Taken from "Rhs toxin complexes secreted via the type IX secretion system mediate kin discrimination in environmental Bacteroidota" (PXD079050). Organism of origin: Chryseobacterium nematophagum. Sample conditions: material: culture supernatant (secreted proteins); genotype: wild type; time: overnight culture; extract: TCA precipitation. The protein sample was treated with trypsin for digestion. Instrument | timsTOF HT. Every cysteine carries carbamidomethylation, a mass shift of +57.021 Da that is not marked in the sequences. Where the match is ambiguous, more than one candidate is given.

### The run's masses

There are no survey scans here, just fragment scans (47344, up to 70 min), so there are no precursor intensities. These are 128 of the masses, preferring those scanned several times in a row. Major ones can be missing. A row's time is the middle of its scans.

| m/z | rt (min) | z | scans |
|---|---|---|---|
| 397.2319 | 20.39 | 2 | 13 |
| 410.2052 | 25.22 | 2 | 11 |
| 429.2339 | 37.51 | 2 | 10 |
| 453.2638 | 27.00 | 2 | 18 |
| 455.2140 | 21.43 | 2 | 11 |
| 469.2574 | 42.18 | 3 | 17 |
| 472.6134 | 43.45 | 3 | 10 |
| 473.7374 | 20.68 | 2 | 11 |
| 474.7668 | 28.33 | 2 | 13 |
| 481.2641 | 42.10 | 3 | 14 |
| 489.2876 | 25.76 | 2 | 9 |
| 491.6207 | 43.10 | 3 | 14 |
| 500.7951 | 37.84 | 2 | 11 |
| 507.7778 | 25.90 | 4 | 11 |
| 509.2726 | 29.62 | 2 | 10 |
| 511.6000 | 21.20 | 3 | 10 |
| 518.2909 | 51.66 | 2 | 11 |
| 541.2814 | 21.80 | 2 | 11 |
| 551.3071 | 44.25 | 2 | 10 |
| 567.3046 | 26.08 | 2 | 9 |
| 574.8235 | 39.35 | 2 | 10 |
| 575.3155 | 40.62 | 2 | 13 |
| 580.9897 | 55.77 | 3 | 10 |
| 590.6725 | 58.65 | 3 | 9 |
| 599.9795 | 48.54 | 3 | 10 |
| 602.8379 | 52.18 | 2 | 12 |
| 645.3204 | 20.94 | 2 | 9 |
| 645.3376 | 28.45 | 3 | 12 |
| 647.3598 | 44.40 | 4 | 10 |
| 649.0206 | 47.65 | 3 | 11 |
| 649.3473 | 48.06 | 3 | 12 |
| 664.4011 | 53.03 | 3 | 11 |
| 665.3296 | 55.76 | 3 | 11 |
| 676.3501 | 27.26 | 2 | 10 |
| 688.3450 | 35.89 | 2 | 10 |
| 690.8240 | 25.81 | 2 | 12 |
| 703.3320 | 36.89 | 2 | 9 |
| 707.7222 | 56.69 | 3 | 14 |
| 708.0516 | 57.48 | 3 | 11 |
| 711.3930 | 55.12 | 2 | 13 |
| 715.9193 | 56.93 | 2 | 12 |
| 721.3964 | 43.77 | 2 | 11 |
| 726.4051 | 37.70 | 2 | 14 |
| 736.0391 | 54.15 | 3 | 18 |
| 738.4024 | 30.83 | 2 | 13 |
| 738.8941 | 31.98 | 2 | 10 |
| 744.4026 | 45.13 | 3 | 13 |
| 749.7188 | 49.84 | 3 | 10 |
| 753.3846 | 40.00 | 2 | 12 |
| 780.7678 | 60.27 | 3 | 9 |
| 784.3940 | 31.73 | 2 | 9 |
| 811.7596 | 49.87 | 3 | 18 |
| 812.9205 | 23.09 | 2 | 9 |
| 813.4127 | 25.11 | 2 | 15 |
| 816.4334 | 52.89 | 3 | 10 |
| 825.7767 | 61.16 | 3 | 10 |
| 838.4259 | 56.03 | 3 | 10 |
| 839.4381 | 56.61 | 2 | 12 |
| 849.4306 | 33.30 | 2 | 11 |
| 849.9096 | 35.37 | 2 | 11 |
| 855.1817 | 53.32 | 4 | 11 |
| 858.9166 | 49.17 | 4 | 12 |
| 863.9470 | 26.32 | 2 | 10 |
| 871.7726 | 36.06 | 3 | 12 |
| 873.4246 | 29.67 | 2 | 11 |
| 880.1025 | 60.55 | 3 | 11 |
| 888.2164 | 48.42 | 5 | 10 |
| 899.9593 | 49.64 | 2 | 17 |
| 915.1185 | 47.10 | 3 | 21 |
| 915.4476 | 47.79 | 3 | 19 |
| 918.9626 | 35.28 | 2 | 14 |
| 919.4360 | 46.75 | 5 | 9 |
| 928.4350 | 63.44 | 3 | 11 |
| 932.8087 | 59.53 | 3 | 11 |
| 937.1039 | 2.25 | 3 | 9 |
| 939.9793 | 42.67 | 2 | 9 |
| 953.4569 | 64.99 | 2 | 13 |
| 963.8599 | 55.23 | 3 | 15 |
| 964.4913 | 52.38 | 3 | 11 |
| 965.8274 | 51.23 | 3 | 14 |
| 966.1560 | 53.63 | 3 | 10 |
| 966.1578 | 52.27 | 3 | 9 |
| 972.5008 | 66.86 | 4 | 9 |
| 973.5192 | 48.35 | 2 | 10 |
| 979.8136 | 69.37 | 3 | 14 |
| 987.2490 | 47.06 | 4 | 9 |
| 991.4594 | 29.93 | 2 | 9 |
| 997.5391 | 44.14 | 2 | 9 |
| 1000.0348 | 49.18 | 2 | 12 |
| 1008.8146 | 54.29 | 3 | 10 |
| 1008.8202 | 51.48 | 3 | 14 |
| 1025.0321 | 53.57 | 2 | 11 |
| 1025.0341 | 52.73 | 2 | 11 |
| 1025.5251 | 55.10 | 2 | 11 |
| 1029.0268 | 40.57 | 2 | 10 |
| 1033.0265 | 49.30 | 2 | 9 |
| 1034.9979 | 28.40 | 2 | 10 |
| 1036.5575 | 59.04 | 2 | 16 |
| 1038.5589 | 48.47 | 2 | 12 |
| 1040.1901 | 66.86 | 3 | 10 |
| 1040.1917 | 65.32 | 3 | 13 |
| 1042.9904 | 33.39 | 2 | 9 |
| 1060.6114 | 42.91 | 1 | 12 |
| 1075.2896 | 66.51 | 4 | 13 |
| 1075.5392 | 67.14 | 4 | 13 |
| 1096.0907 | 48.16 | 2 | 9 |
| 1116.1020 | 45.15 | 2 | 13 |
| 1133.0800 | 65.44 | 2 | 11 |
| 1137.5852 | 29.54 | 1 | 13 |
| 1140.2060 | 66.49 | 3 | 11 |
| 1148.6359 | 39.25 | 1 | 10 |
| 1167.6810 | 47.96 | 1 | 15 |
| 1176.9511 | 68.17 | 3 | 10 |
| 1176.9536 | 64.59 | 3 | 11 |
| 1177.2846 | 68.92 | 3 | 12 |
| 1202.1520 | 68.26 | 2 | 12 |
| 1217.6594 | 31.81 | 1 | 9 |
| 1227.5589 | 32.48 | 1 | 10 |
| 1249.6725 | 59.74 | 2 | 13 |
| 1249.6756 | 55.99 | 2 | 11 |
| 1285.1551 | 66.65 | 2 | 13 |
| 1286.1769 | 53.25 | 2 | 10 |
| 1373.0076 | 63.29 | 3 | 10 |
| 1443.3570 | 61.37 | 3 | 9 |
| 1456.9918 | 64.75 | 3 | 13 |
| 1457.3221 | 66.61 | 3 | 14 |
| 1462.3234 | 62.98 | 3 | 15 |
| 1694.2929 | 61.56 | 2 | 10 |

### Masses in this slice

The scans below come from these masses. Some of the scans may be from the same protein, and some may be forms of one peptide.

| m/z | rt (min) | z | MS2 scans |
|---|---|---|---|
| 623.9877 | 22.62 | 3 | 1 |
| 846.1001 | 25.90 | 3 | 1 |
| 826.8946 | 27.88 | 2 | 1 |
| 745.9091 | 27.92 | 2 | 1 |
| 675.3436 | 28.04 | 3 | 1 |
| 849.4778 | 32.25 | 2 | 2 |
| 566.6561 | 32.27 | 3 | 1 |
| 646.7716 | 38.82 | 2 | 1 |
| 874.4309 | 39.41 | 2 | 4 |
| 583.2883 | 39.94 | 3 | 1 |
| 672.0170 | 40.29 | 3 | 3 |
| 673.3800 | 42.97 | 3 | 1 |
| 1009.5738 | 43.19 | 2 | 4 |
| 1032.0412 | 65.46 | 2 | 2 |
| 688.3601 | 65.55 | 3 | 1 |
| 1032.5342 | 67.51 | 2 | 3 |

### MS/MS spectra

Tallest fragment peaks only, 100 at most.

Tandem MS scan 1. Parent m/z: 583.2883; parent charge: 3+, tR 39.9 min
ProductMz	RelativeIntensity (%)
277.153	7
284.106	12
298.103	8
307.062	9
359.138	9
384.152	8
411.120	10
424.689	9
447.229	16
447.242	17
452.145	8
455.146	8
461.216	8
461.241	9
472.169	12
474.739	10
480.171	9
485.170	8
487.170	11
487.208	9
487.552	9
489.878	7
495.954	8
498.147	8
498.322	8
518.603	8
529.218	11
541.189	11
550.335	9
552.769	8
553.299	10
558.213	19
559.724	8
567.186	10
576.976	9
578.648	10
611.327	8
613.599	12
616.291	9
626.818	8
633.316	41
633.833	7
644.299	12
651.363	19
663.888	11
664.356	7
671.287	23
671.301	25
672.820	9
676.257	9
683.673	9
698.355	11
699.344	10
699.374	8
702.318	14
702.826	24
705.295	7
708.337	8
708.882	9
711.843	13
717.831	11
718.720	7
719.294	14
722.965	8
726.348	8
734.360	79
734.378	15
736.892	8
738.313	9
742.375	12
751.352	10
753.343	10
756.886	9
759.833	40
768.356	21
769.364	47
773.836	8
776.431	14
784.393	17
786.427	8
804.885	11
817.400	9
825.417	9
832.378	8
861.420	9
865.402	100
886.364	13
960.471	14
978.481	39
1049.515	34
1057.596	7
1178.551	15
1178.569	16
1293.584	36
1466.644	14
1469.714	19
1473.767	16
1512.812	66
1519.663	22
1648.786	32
Call: VINQDEALMTWYHK (secure, 99%)
Annotation: 424.689 = y6-NH3^2, 447.229 = y3, 487.208 = int(WYH), 616.291 = y4-NH3, 633.316 = y4, 699.344 = b6, 702.318 = y11-H2O^2, 702.826 = y11-NH3^2, 734.360 = y5, 753.343 = b7-NH3, 759.833 = y12-NH3^2, 768.356 = y12^2, 865.402 = y6, 960.471 = y7-H2O, 978.481 = y7, 1049.515 = y8, 1178.569 = y9, 1293.584 = y10, 1648.786 = y13

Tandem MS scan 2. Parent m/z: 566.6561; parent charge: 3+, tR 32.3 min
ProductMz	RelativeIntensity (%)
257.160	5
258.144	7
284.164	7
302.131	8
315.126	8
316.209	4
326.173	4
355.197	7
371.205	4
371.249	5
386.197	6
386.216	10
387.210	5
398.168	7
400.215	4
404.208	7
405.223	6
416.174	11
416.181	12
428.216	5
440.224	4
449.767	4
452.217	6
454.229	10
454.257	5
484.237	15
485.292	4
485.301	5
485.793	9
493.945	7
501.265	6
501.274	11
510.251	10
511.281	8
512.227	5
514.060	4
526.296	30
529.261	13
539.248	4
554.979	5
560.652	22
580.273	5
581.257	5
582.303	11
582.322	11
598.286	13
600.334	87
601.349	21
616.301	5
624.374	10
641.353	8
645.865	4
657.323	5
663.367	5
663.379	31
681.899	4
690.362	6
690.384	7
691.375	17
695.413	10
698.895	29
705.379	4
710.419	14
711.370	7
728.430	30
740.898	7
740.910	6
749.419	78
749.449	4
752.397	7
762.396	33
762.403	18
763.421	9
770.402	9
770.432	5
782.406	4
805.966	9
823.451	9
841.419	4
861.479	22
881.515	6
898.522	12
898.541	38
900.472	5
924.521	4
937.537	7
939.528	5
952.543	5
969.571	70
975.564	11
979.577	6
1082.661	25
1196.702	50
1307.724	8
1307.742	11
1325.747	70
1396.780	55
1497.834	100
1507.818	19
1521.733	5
Call: SLTAENIAGIKPVEQK (secure, 99%)
Annotation: 257.160 = y2-H2O, 258.144 = y2-NH3, 284.164 = b3-H2O, 326.173 = int(PVE), 355.197 = b4-H2O, 404.208 = y3, 416.181 = int(TAEN), 428.216 = int(AENI), 449.767 = y8^2, 454.229 = int(PVEQ), 484.237 = b5-H2O, 485.292 = y9^2, 560.652 = precursor-H2O^3, 582.322 = y5-H2O, 598.286 = b6-H2O, 600.334 = y5, 616.301 = b6, 663.379 = y12^2, 690.384 = y13-NH3^2, 698.895 = y13^2, 710.419 = y6-H2O, 711.370 = b7-H2O, 728.430 = y6, 740.910 = y14-NH3^2, 749.419 = y14^2, 782.406 = b8-H2O, 805.966 = y15^2, 881.515 = y8-NH3, 898.541 = y8, 952.543 = y9-NH3, 969.571 = y9, 1082.661 = y10, 1196.702 = y11, 1307.724 = y12-H2O, 1325.747 = y12, 1396.780 = y13, 1497.834 = y14

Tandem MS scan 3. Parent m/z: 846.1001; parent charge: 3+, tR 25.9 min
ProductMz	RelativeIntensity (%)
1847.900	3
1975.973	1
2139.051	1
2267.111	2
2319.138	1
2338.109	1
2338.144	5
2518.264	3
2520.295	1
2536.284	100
Call: VVAQYKPVFEGNDSTQNKANQAK (probable, 90%)
Annotation: 1847.900 = y17, 1975.973 = y18, 2139.051 = y19, 2267.111 = y20, 2319.138 = b21, 2338.144 = y21, 2536.284 = precursor

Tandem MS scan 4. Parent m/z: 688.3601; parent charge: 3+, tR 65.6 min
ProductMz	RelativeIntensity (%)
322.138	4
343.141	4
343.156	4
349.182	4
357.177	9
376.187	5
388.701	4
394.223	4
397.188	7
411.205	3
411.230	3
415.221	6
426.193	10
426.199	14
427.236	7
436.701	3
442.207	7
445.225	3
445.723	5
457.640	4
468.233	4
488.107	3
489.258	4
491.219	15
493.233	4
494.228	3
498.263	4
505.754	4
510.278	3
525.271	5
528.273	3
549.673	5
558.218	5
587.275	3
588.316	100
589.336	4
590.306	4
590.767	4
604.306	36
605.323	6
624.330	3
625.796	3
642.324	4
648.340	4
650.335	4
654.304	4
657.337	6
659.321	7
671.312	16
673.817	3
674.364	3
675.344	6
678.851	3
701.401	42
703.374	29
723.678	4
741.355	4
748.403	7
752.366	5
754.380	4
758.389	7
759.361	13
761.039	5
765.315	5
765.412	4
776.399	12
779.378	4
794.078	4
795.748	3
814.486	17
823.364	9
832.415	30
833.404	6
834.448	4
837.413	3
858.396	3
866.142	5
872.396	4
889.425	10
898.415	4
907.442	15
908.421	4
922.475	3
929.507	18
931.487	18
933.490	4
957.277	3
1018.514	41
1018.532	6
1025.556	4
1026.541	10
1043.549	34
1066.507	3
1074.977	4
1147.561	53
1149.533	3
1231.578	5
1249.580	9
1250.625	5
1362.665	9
Call: QGLQTFTMINDLIPNMVK (secure, 99%)
Annotation: 343.141 = int(PNM), 427.236 = b4, 442.207 = int(PNMV), 528.273 = b5, 588.316 = y5, 657.337 = b6-H2O, 675.344 = b6, 701.401 = y6, 758.389 = b7-H2O, 759.361 = b7-NH3, 776.399 = b7, 814.486 = y7, 889.425 = b8-H2O, 907.442 = b8, 929.507 = y8, 1025.556 = y9-H2O, 1026.541 = y9-NH3, 1043.549 = y9, 1231.578 = b11-H2O, 1249.580 = b11, 1362.665 = b12
Further peaks fit a co-eluting peptide: NIESVEVIDGSGR, 2+, precursor 687.84. Ions: 357.177 = b3, 491.219 = y5, 604.306 = y6, 703.374 = y7, 832.415 = y8, 931.487 = y9, 1018.514 = y10, 1147.561 = y11

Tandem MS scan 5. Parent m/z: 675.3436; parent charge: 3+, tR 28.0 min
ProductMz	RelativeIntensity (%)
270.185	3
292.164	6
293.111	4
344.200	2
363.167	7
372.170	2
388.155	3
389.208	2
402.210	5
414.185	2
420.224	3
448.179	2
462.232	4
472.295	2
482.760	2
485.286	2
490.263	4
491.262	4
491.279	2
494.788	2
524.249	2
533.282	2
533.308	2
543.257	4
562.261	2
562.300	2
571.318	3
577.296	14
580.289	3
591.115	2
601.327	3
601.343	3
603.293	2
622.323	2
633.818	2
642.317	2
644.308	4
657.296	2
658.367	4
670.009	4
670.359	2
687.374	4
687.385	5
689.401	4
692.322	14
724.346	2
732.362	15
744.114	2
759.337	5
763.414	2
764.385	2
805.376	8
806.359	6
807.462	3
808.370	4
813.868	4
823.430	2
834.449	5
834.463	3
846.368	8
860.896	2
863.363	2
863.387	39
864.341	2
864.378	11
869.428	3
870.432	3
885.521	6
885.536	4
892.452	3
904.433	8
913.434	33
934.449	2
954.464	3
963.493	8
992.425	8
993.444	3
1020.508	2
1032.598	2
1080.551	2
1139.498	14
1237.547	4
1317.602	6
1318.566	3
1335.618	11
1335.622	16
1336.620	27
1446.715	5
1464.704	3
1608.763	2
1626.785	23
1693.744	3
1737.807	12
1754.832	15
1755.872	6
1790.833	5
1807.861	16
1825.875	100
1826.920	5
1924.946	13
Compared with scan 3, this peptide measures about 512.27 Da lighter. Shifted by that mass: that scan's y17 to 1335.618 (y12 here), y19 to 1626.785 (y14 here), y20 to 1754.832 (y15 here), y21 to 1825.875 (y16 here).
Call: VVAQYKPVFEGNDSTQNK (secure, 99%)
Annotation: 270.185 = b3, 292.164 = int(YK), 344.200 = int(PVF), 363.167 = int(AQY), 420.224 = int(QYK), 472.295 = int(KPVF), 490.263 = y4, 491.262 = int(AQYK), 577.296 = y5, 642.317 = y17^3, 644.308 = int(PVFEGN), 689.401 = b6, 692.322 = y6, 732.362 = y13^2, 805.376 = y14-NH3^2, 806.359 = y7, 846.368 = y8-NH3, 863.387 = y8, 885.521 = b8, 904.433 = y16-H2O^2, 913.434 = y16^2, 954.464 = y17-NH3^2, 992.425 = y9, 1032.598 = b9, 1139.498 = y10, 1317.602 = y12-H2O, 1335.618 = y12, 1608.763 = y14-H2O, 1626.785 = y14, 1737.807 = y15-NH3, 1754.832 = y15, 1807.861 = y16-H2O, 1825.875 = y16, 1924.946 = y17

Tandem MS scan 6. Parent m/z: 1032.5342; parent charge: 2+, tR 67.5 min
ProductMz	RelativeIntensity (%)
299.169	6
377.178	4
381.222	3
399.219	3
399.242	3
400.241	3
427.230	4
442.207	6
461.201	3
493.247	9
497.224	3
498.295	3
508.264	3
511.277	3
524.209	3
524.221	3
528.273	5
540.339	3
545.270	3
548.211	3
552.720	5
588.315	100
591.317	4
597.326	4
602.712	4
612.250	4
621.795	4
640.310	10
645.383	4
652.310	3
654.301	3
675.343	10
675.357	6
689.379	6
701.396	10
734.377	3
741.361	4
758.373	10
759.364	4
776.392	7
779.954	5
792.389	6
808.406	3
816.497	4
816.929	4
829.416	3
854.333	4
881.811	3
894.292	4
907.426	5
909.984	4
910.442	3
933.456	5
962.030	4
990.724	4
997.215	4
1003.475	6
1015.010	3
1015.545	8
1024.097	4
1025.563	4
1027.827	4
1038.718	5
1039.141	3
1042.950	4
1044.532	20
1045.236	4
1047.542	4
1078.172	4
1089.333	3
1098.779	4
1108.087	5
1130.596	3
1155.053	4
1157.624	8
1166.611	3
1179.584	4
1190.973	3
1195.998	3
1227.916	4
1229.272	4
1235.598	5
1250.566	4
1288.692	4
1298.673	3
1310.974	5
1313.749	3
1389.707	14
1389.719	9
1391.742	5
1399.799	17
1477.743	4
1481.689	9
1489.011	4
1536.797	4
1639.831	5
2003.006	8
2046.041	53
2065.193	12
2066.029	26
Relative to scan 4, this peptide measures about 1.00 Da heavier. Recurring here: scan 4's b4, b5, b6, b7, b8, y5 and y6. Moved by the same mass: that scan's b11 to 1250.566, y9 to 1044.532.
Call: QGLQTFTMIN(deam)DLIPNMVK (probable, 95%)
Annotation: 299.169 = b3, 377.178 = int(QTF), 427.230 = b4, 442.207 = int(PNMV), 461.201 = int(TMIN(deam)), 493.247 = int(FTMI), 528.273 = b5, 588.315 = y5, 675.343 = b6, 701.396 = y6, 758.373 = b7-H2O, 759.364 = b7-NH3, 776.392 = b7, 907.426 = b8, 1003.475 = b9-NH3, 1044.532 = y9, 1157.624 = y10, 1250.566 = b11, 1389.707 = y12

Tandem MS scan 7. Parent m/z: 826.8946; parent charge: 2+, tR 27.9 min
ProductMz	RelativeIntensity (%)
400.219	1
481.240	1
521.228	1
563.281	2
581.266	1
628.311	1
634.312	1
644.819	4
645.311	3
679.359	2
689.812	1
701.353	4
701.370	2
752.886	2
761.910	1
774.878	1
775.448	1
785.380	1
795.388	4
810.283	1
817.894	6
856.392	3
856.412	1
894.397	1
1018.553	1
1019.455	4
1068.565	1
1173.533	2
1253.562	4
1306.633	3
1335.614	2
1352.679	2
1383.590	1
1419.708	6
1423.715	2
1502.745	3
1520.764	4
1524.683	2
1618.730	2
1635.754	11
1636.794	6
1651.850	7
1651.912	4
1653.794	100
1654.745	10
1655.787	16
Call: KAAEYAYNNFYNGK (probable, 90%)
Annotation: 400.219 = b4, 481.240 = y4, 563.281 = b5, 628.311 = y5, 634.312 = b6, 817.894 = precursor-H2O^2, 856.392 = y7, 894.397 = b8-NH3, 1019.455 = y8, 1253.562 = y10, 1335.614 = b11, 1524.683 = y13

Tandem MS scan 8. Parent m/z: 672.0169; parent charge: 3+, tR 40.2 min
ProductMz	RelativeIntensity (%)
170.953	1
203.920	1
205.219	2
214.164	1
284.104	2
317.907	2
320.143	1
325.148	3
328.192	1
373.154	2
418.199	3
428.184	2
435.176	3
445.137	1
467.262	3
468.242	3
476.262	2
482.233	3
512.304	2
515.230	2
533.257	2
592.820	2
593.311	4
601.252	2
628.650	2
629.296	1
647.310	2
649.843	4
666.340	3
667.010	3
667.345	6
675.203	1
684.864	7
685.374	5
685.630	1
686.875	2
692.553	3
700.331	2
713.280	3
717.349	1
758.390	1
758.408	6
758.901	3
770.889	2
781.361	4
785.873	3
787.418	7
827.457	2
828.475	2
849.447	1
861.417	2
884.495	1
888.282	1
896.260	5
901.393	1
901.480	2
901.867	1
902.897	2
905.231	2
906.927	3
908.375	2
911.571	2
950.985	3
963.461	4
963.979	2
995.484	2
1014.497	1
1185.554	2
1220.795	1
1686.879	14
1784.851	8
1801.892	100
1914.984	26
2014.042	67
Call: not identified

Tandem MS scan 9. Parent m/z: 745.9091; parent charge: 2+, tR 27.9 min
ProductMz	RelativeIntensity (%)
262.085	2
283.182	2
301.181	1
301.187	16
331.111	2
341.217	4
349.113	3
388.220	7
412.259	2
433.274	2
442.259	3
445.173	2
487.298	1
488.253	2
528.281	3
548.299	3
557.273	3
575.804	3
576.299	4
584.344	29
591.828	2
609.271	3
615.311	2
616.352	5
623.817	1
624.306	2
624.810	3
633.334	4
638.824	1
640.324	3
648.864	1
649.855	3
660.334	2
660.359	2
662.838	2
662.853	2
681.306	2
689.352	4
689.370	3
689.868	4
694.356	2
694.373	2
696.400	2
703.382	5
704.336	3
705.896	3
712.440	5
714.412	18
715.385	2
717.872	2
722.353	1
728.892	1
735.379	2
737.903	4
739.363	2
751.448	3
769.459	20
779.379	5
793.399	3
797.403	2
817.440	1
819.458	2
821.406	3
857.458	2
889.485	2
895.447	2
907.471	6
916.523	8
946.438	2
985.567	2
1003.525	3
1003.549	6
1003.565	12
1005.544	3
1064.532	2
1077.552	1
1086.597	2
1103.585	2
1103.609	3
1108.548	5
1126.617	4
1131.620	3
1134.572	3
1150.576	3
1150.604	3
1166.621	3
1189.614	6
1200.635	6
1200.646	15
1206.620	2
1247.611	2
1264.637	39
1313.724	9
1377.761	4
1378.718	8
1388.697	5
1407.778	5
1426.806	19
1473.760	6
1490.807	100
Call: ILNM(ox)SFGKPVSPGK (secure, 99%)
Annotation: 301.187 = y3, 341.217 = b3, 388.220 = y4, 412.259 = int(KPVS), 488.253 = b4, 557.273 = b5-H2O, 575.804 = y11^2, 584.344 = y6, 623.817 = y12-H2O^2, 624.306 = y12-NH3^2, 624.810 = y12-NH3^2 iso1, 689.370 = y13^2, 689.868 = y13^2 iso1, 694.356 = a6, 704.336 = b6-H2O, 712.440 = y7, 722.353 = b6, 751.448 = y8-H2O, 769.459 = y8, 779.379 = b7, 907.471 = b8, 916.523 = y9, 1003.565 = y10, 1086.597 = y11-CH4SO, 1103.585 = b10, 1150.604 = y11, 1200.635 = y12-CH4SO, 1247.611 = y12-NH3, 1264.637 = y12, 1313.724 = y13-CH4SO, 1490.807 = precursor

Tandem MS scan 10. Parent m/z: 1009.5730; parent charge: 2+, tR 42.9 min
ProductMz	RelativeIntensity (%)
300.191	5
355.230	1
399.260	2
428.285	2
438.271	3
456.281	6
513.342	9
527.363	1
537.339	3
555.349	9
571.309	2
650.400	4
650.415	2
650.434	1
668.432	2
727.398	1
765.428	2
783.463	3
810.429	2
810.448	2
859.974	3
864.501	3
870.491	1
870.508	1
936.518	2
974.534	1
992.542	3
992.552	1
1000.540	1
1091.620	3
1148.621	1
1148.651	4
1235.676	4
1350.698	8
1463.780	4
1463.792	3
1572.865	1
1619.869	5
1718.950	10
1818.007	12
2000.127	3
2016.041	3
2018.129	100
Call: TVVVGVLDSGVQVDHPGLVK (secure, 99%)
Annotation: 300.191 = b3, 399.260 = b4, 428.285 = a5, 438.271 = b5-H2O, 456.281 = b5, 513.342 = y5, 537.339 = b6-H2O, 555.349 = b6, 650.400 = y6, 650.415 = b7-H2O, 668.432 = b7, 765.428 = y7, 783.463 = b8, 810.448 = y16^2, 859.974 = y17^2, 864.501 = y8, 870.491 = b9, 936.518 = b19^2, 974.534 = y9-H2O, 992.552 = y9, 1091.620 = y10, 1148.651 = y11, 1235.676 = y12, 1350.698 = y13, 1463.780 = y14, 1619.869 = y16, 1718.950 = y17, 1818.007 = y18, 2018.129 = precursor

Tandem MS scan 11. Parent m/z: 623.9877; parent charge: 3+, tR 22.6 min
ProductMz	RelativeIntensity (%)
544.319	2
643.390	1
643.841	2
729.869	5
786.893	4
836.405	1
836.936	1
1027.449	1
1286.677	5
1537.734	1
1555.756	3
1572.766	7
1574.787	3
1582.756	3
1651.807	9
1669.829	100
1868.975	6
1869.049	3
Call: TVPNGDERDKDVANAIR (probable, 90%)
Annotation: 544.319 = y5, 643.390 = y6, 643.841 = y11^2, 729.869 = y13^2, 786.893 = y14^2, 1286.677 = y11, 1555.756 = y14-NH3, 1572.766 = y14, 1582.756 = b15, 1651.807 = y15-H2O, 1669.829 = y15

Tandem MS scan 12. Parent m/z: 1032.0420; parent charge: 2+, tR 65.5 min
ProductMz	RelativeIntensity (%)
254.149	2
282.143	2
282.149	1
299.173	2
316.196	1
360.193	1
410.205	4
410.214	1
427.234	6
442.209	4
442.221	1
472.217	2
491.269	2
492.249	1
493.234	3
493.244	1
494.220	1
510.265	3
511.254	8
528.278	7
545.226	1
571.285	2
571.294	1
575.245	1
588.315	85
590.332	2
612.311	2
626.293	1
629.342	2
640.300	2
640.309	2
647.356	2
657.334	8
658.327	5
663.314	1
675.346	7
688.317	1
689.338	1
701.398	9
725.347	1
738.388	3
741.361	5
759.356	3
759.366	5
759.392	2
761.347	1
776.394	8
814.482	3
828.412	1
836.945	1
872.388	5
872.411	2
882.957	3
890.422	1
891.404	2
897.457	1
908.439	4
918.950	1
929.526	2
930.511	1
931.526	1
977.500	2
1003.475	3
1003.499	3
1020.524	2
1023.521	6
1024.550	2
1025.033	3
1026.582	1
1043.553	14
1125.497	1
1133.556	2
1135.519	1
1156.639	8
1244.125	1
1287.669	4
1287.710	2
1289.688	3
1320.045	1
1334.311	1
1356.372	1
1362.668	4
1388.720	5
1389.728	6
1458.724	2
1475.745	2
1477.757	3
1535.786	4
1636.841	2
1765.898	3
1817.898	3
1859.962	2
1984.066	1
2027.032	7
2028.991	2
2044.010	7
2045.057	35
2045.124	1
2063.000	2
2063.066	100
The same neutral mass as scan 4, at another charge and at about the same time. The peaks in common include scan 4's b6, b7, b12, y5, y6, y7, y8 and y9.
Call: QGLQTFTMINDLIPNMVK (secure, 99%)
Annotation: 282.143 = b3-NH3, 299.173 = b3, 360.193 = y3-NH3, 410.205 = b4-NH3, 427.234 = b4, 442.209 = int(PNMV), 491.269 = y4, 493.244 = int(FTMI), 510.265 = b5-H2O, 511.254 = b5-NH3, 528.278 = b5, 571.294 = y5-NH3, 588.315 = y5, 657.334 = b6-H2O, 658.327 = b6-NH3, 675.346 = b6, 701.398 = y6, 759.366 = b7-NH3, 759.392 = y13-H2O^2, 776.394 = b7, 814.482 = y7, 882.957 = y15^2, 890.422 = b8-NH3, 929.526 = y8, 1003.499 = b9-NH3, 1020.524 = b9, 1023.521 = precursor-NH3^2, 1043.553 = y9, 1156.639 = y10, 1287.669 = y11, 1362.668 = b12, 1388.720 = y12, 1389.728 = y12 iso1, 1458.724 = b13-NH3, 1475.745 = b13, 1535.786 = y13, 1636.841 = y14, 1817.898 = b16, 1859.962 = y16-H2O, 2063.066 = precursor

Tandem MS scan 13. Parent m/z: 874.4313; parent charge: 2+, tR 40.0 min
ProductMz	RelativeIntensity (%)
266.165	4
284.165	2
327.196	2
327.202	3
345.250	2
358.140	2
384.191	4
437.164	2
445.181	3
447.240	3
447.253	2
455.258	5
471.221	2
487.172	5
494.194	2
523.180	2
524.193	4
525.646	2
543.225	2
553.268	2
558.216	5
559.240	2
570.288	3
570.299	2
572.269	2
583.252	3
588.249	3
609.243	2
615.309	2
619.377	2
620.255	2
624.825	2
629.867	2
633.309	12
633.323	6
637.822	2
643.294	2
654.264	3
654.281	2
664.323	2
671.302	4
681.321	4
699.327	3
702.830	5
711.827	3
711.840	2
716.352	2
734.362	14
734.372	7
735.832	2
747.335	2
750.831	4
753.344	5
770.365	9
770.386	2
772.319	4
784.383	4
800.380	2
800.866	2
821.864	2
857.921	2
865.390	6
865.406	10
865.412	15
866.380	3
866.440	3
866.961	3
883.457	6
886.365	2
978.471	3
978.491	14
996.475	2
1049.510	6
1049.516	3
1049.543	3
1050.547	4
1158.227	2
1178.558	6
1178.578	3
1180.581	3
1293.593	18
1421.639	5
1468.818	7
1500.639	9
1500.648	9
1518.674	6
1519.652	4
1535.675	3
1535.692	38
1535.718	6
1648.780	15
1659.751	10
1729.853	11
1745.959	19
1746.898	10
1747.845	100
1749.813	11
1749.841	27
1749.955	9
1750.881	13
The same neutral mass as scan 1, at another charge and at about the same time. Shared peaks include that scan's y4, y5, y6, y7, y8, y9, y10 and y13.
Call: VINQDEALMTWYHK (secure, 99%)
Annotation: 327.202 = b3, 447.240 = y3, 455.258 = b4, 471.221 = int(INQD), 553.268 = b5-NH3, 570.288 = b5, 633.309 = y4, 681.321 = b6-H2O, 699.327 = b6, 716.352 = y5-H2O, 734.362 = y5, 753.344 = b7-NH3, 770.365 = b7, 865.406 = y6, 865.412 = precursor-H2O^2, 866.440 = b8-NH3, 883.457 = b8, 978.491 = y7, 996.475 = b9-H2O, 1049.516 = y8, 1178.558 = y9, 1293.593 = y10, 1421.639 = y11, 1518.674 = y12-NH3, 1535.692 = y12, 1648.780 = y13, 1747.845 = precursor

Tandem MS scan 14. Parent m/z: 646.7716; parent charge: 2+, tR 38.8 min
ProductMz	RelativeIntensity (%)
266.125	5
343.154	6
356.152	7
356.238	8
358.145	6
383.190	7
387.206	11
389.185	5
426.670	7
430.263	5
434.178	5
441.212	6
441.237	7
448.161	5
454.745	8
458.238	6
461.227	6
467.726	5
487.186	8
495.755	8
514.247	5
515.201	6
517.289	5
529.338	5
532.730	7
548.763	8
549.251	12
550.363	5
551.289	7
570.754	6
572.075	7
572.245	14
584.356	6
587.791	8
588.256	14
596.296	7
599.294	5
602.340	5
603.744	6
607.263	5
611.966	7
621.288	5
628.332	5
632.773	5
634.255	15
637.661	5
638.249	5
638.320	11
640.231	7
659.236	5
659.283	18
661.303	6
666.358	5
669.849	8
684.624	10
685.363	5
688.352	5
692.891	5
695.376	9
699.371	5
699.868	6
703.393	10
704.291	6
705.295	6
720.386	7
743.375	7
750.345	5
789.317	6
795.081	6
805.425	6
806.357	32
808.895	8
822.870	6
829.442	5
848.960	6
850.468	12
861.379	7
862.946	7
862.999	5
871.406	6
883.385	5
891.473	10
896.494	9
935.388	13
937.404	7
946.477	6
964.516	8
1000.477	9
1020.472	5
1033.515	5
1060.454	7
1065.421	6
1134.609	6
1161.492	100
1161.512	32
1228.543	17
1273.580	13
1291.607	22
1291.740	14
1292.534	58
Call: MPEEFAM(ox)YMK (favoured, 65%); MPEEFAMYM(ox)K (outside chance, 35%)
The doubt is over which residue is modified.
Annotation (top candidate): 358.145 = b3, 441.212 = y3, 487.186 = b4, 532.730 = y8^2, 572.245 = y9-H2O^2, 588.256 = y4, 634.255 = b5, 638.249 = precursor-NH3^2, 659.283 = y5, 705.295 = b6, 789.317 = y6-NH3, 806.357 = y6, 871.406 = y7-CH4SO, 935.388 = y7, 1161.492 = y9, 1292.534 = precursor

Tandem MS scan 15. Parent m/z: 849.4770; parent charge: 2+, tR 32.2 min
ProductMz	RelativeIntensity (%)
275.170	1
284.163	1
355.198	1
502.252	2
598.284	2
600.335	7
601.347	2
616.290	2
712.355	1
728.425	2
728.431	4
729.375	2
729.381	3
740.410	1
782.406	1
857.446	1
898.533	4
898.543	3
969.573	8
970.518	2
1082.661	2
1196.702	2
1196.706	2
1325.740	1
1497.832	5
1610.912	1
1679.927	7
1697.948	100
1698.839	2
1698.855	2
The same neutral mass as scan 2, in a different charge state and at about the same time. Recurring here: scan 2's y5, y6, y8, y9, y10, y11, y12 and y14.
Call: SLTAENIAGIKPVEQK (secure, 99%)
Annotation: 275.170 = y2, 284.163 = b3-H2O, 355.198 = b4-H2O, 502.252 = b5, 598.284 = b6-H2O, 600.335 = y5, 616.290 = b6, 712.355 = b7-NH3, 728.431 = y6, 729.375 = b7, 740.410 = y14-H2O^2, 782.406 = b8-H2O, 857.446 = b9, 898.533 = y8, 969.573 = y9, 970.518 = b10, 1082.661 = y10, 1196.702 = y11, 1325.740 = y12, 1497.832 = y14, 1610.912 = y15, 1697.948 = precursor

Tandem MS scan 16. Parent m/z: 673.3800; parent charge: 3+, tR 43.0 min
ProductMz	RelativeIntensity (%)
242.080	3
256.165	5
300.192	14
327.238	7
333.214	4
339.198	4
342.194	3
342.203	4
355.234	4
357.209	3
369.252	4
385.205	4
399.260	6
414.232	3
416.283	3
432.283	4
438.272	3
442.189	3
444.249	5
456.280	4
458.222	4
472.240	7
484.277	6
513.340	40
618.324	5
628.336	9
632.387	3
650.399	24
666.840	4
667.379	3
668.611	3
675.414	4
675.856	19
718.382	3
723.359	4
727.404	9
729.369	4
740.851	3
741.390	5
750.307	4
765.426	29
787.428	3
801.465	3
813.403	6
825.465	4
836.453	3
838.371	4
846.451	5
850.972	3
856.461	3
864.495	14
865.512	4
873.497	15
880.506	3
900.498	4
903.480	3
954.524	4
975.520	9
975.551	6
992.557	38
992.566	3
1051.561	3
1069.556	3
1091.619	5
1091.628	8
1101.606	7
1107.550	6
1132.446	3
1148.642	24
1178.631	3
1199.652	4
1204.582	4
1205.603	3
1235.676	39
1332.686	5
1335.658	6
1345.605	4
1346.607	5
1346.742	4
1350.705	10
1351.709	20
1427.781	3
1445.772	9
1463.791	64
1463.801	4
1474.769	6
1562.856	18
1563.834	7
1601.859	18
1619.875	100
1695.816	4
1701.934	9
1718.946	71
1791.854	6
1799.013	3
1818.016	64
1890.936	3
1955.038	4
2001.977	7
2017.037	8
Same neutral mass as scan 10, in a different charge state and at about the same time. Shared peaks include that scan's y10, y11, y12, y13, y14, y16, y17 and y18.
Call: TVVVGVLDSGVQVDHPGLVK (secure, 99%)
Annotation: 256.165 = int(VVG), 300.192 = b3, 355.234 = int(VVVG), 369.252 = int(VGVL), 399.260 = b4, 416.283 = y4, 438.272 = b5-H2O, 456.280 = b5, 513.340 = y5, 650.399 = y6, 667.379 = precursor-H2O^3, 675.856 = y13^2, 765.426 = y7, 850.972 = y17-H2O^2, 864.495 = y8, 900.498 = y18-H2O^2, 975.520 = y9-NH3, 992.557 = y9, 1091.619 = y10, 1148.642 = y11, 1235.676 = y12, 1332.686 = y13-H2O, 1350.705 = y13, 1351.709 = b14-NH3, 1445.772 = y14-H2O, 1463.791 = y14, 1562.856 = y15, 1601.859 = y16-H2O, 1619.875 = y16, 1718.946 = y17, 1818.016 = y18

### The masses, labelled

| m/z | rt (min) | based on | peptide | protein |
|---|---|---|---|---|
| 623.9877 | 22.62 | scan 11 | TVPNGDERDKDVANAIR | Peptidase S8 (A0A3M7L7S0) |
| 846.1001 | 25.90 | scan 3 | VVAQYKPVFEGNDSTQNKANQAK | Peptidase S8 (A0A3M7L7S0) |
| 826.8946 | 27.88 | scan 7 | KAAEYAYNNFYNGK | Peptidase S8 (A0A3M7L7S0) |
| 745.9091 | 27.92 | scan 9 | ILNM(ox)SFGKPVSPGK | Peptidase S8 (A0A3M7L7S0) |
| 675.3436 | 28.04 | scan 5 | VVAQYKPVFEGNDSTQNK | Peptidase S8 (A0A3M7L7S0) |
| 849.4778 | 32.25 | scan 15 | SLTAENIAGIKPVEQK | Peptidase S8 (A0A3M7L7S0) |
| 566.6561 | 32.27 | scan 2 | SLTAENIAGIKPVEQK | Peptidase S8 (A0A3M7L7S0) |
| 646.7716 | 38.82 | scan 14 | MPEEFAM(ox)YMK (site uncertain) | Peptidase S8 (A0A3M7L7S0) |
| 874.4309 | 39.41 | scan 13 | VINQDEALMTWYHK | Peptidase S8 (A0A3M7L7S0) |
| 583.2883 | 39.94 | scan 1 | VINQDEALMTWYHK | Peptidase S8 (A0A3M7L7S0) |
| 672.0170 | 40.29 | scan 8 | not assigned | - |
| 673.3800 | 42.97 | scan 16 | TVVVGVLDSGVQVDHPGLVK | Peptidase S8 (A0A3M7L7S0) |
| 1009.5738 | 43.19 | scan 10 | TVVVGVLDSGVQVDHPGLVK | Peptidase S8 (A0A3M7L7S0) |
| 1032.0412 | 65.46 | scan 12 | QGLQTFTMINDLIPNMVK | Peptidase S8 (A0A3M7L7S0) |
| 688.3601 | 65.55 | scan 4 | QGLQTFTMINDLIPNMVK | Peptidase S8 (A0A3M7L7S0) |
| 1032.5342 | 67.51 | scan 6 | QGLQTFTMIN(deam)DLIPNMVK | Peptidase S8 (A0A3M7L7S0) |

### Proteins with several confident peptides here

- Scans 1, 2, 3, 4, 5, 6, 7, 9, 10, 11, 12, 13, 14, 15 and 16: 10 peptides of Peptidase S8 (D1632_14605, A0A3M7L7S0). These scans cover residues 26-39, 67-86, 134-166, 180-197, 203-218, 333-349, 358-371 and 527-540 of its 556 residues.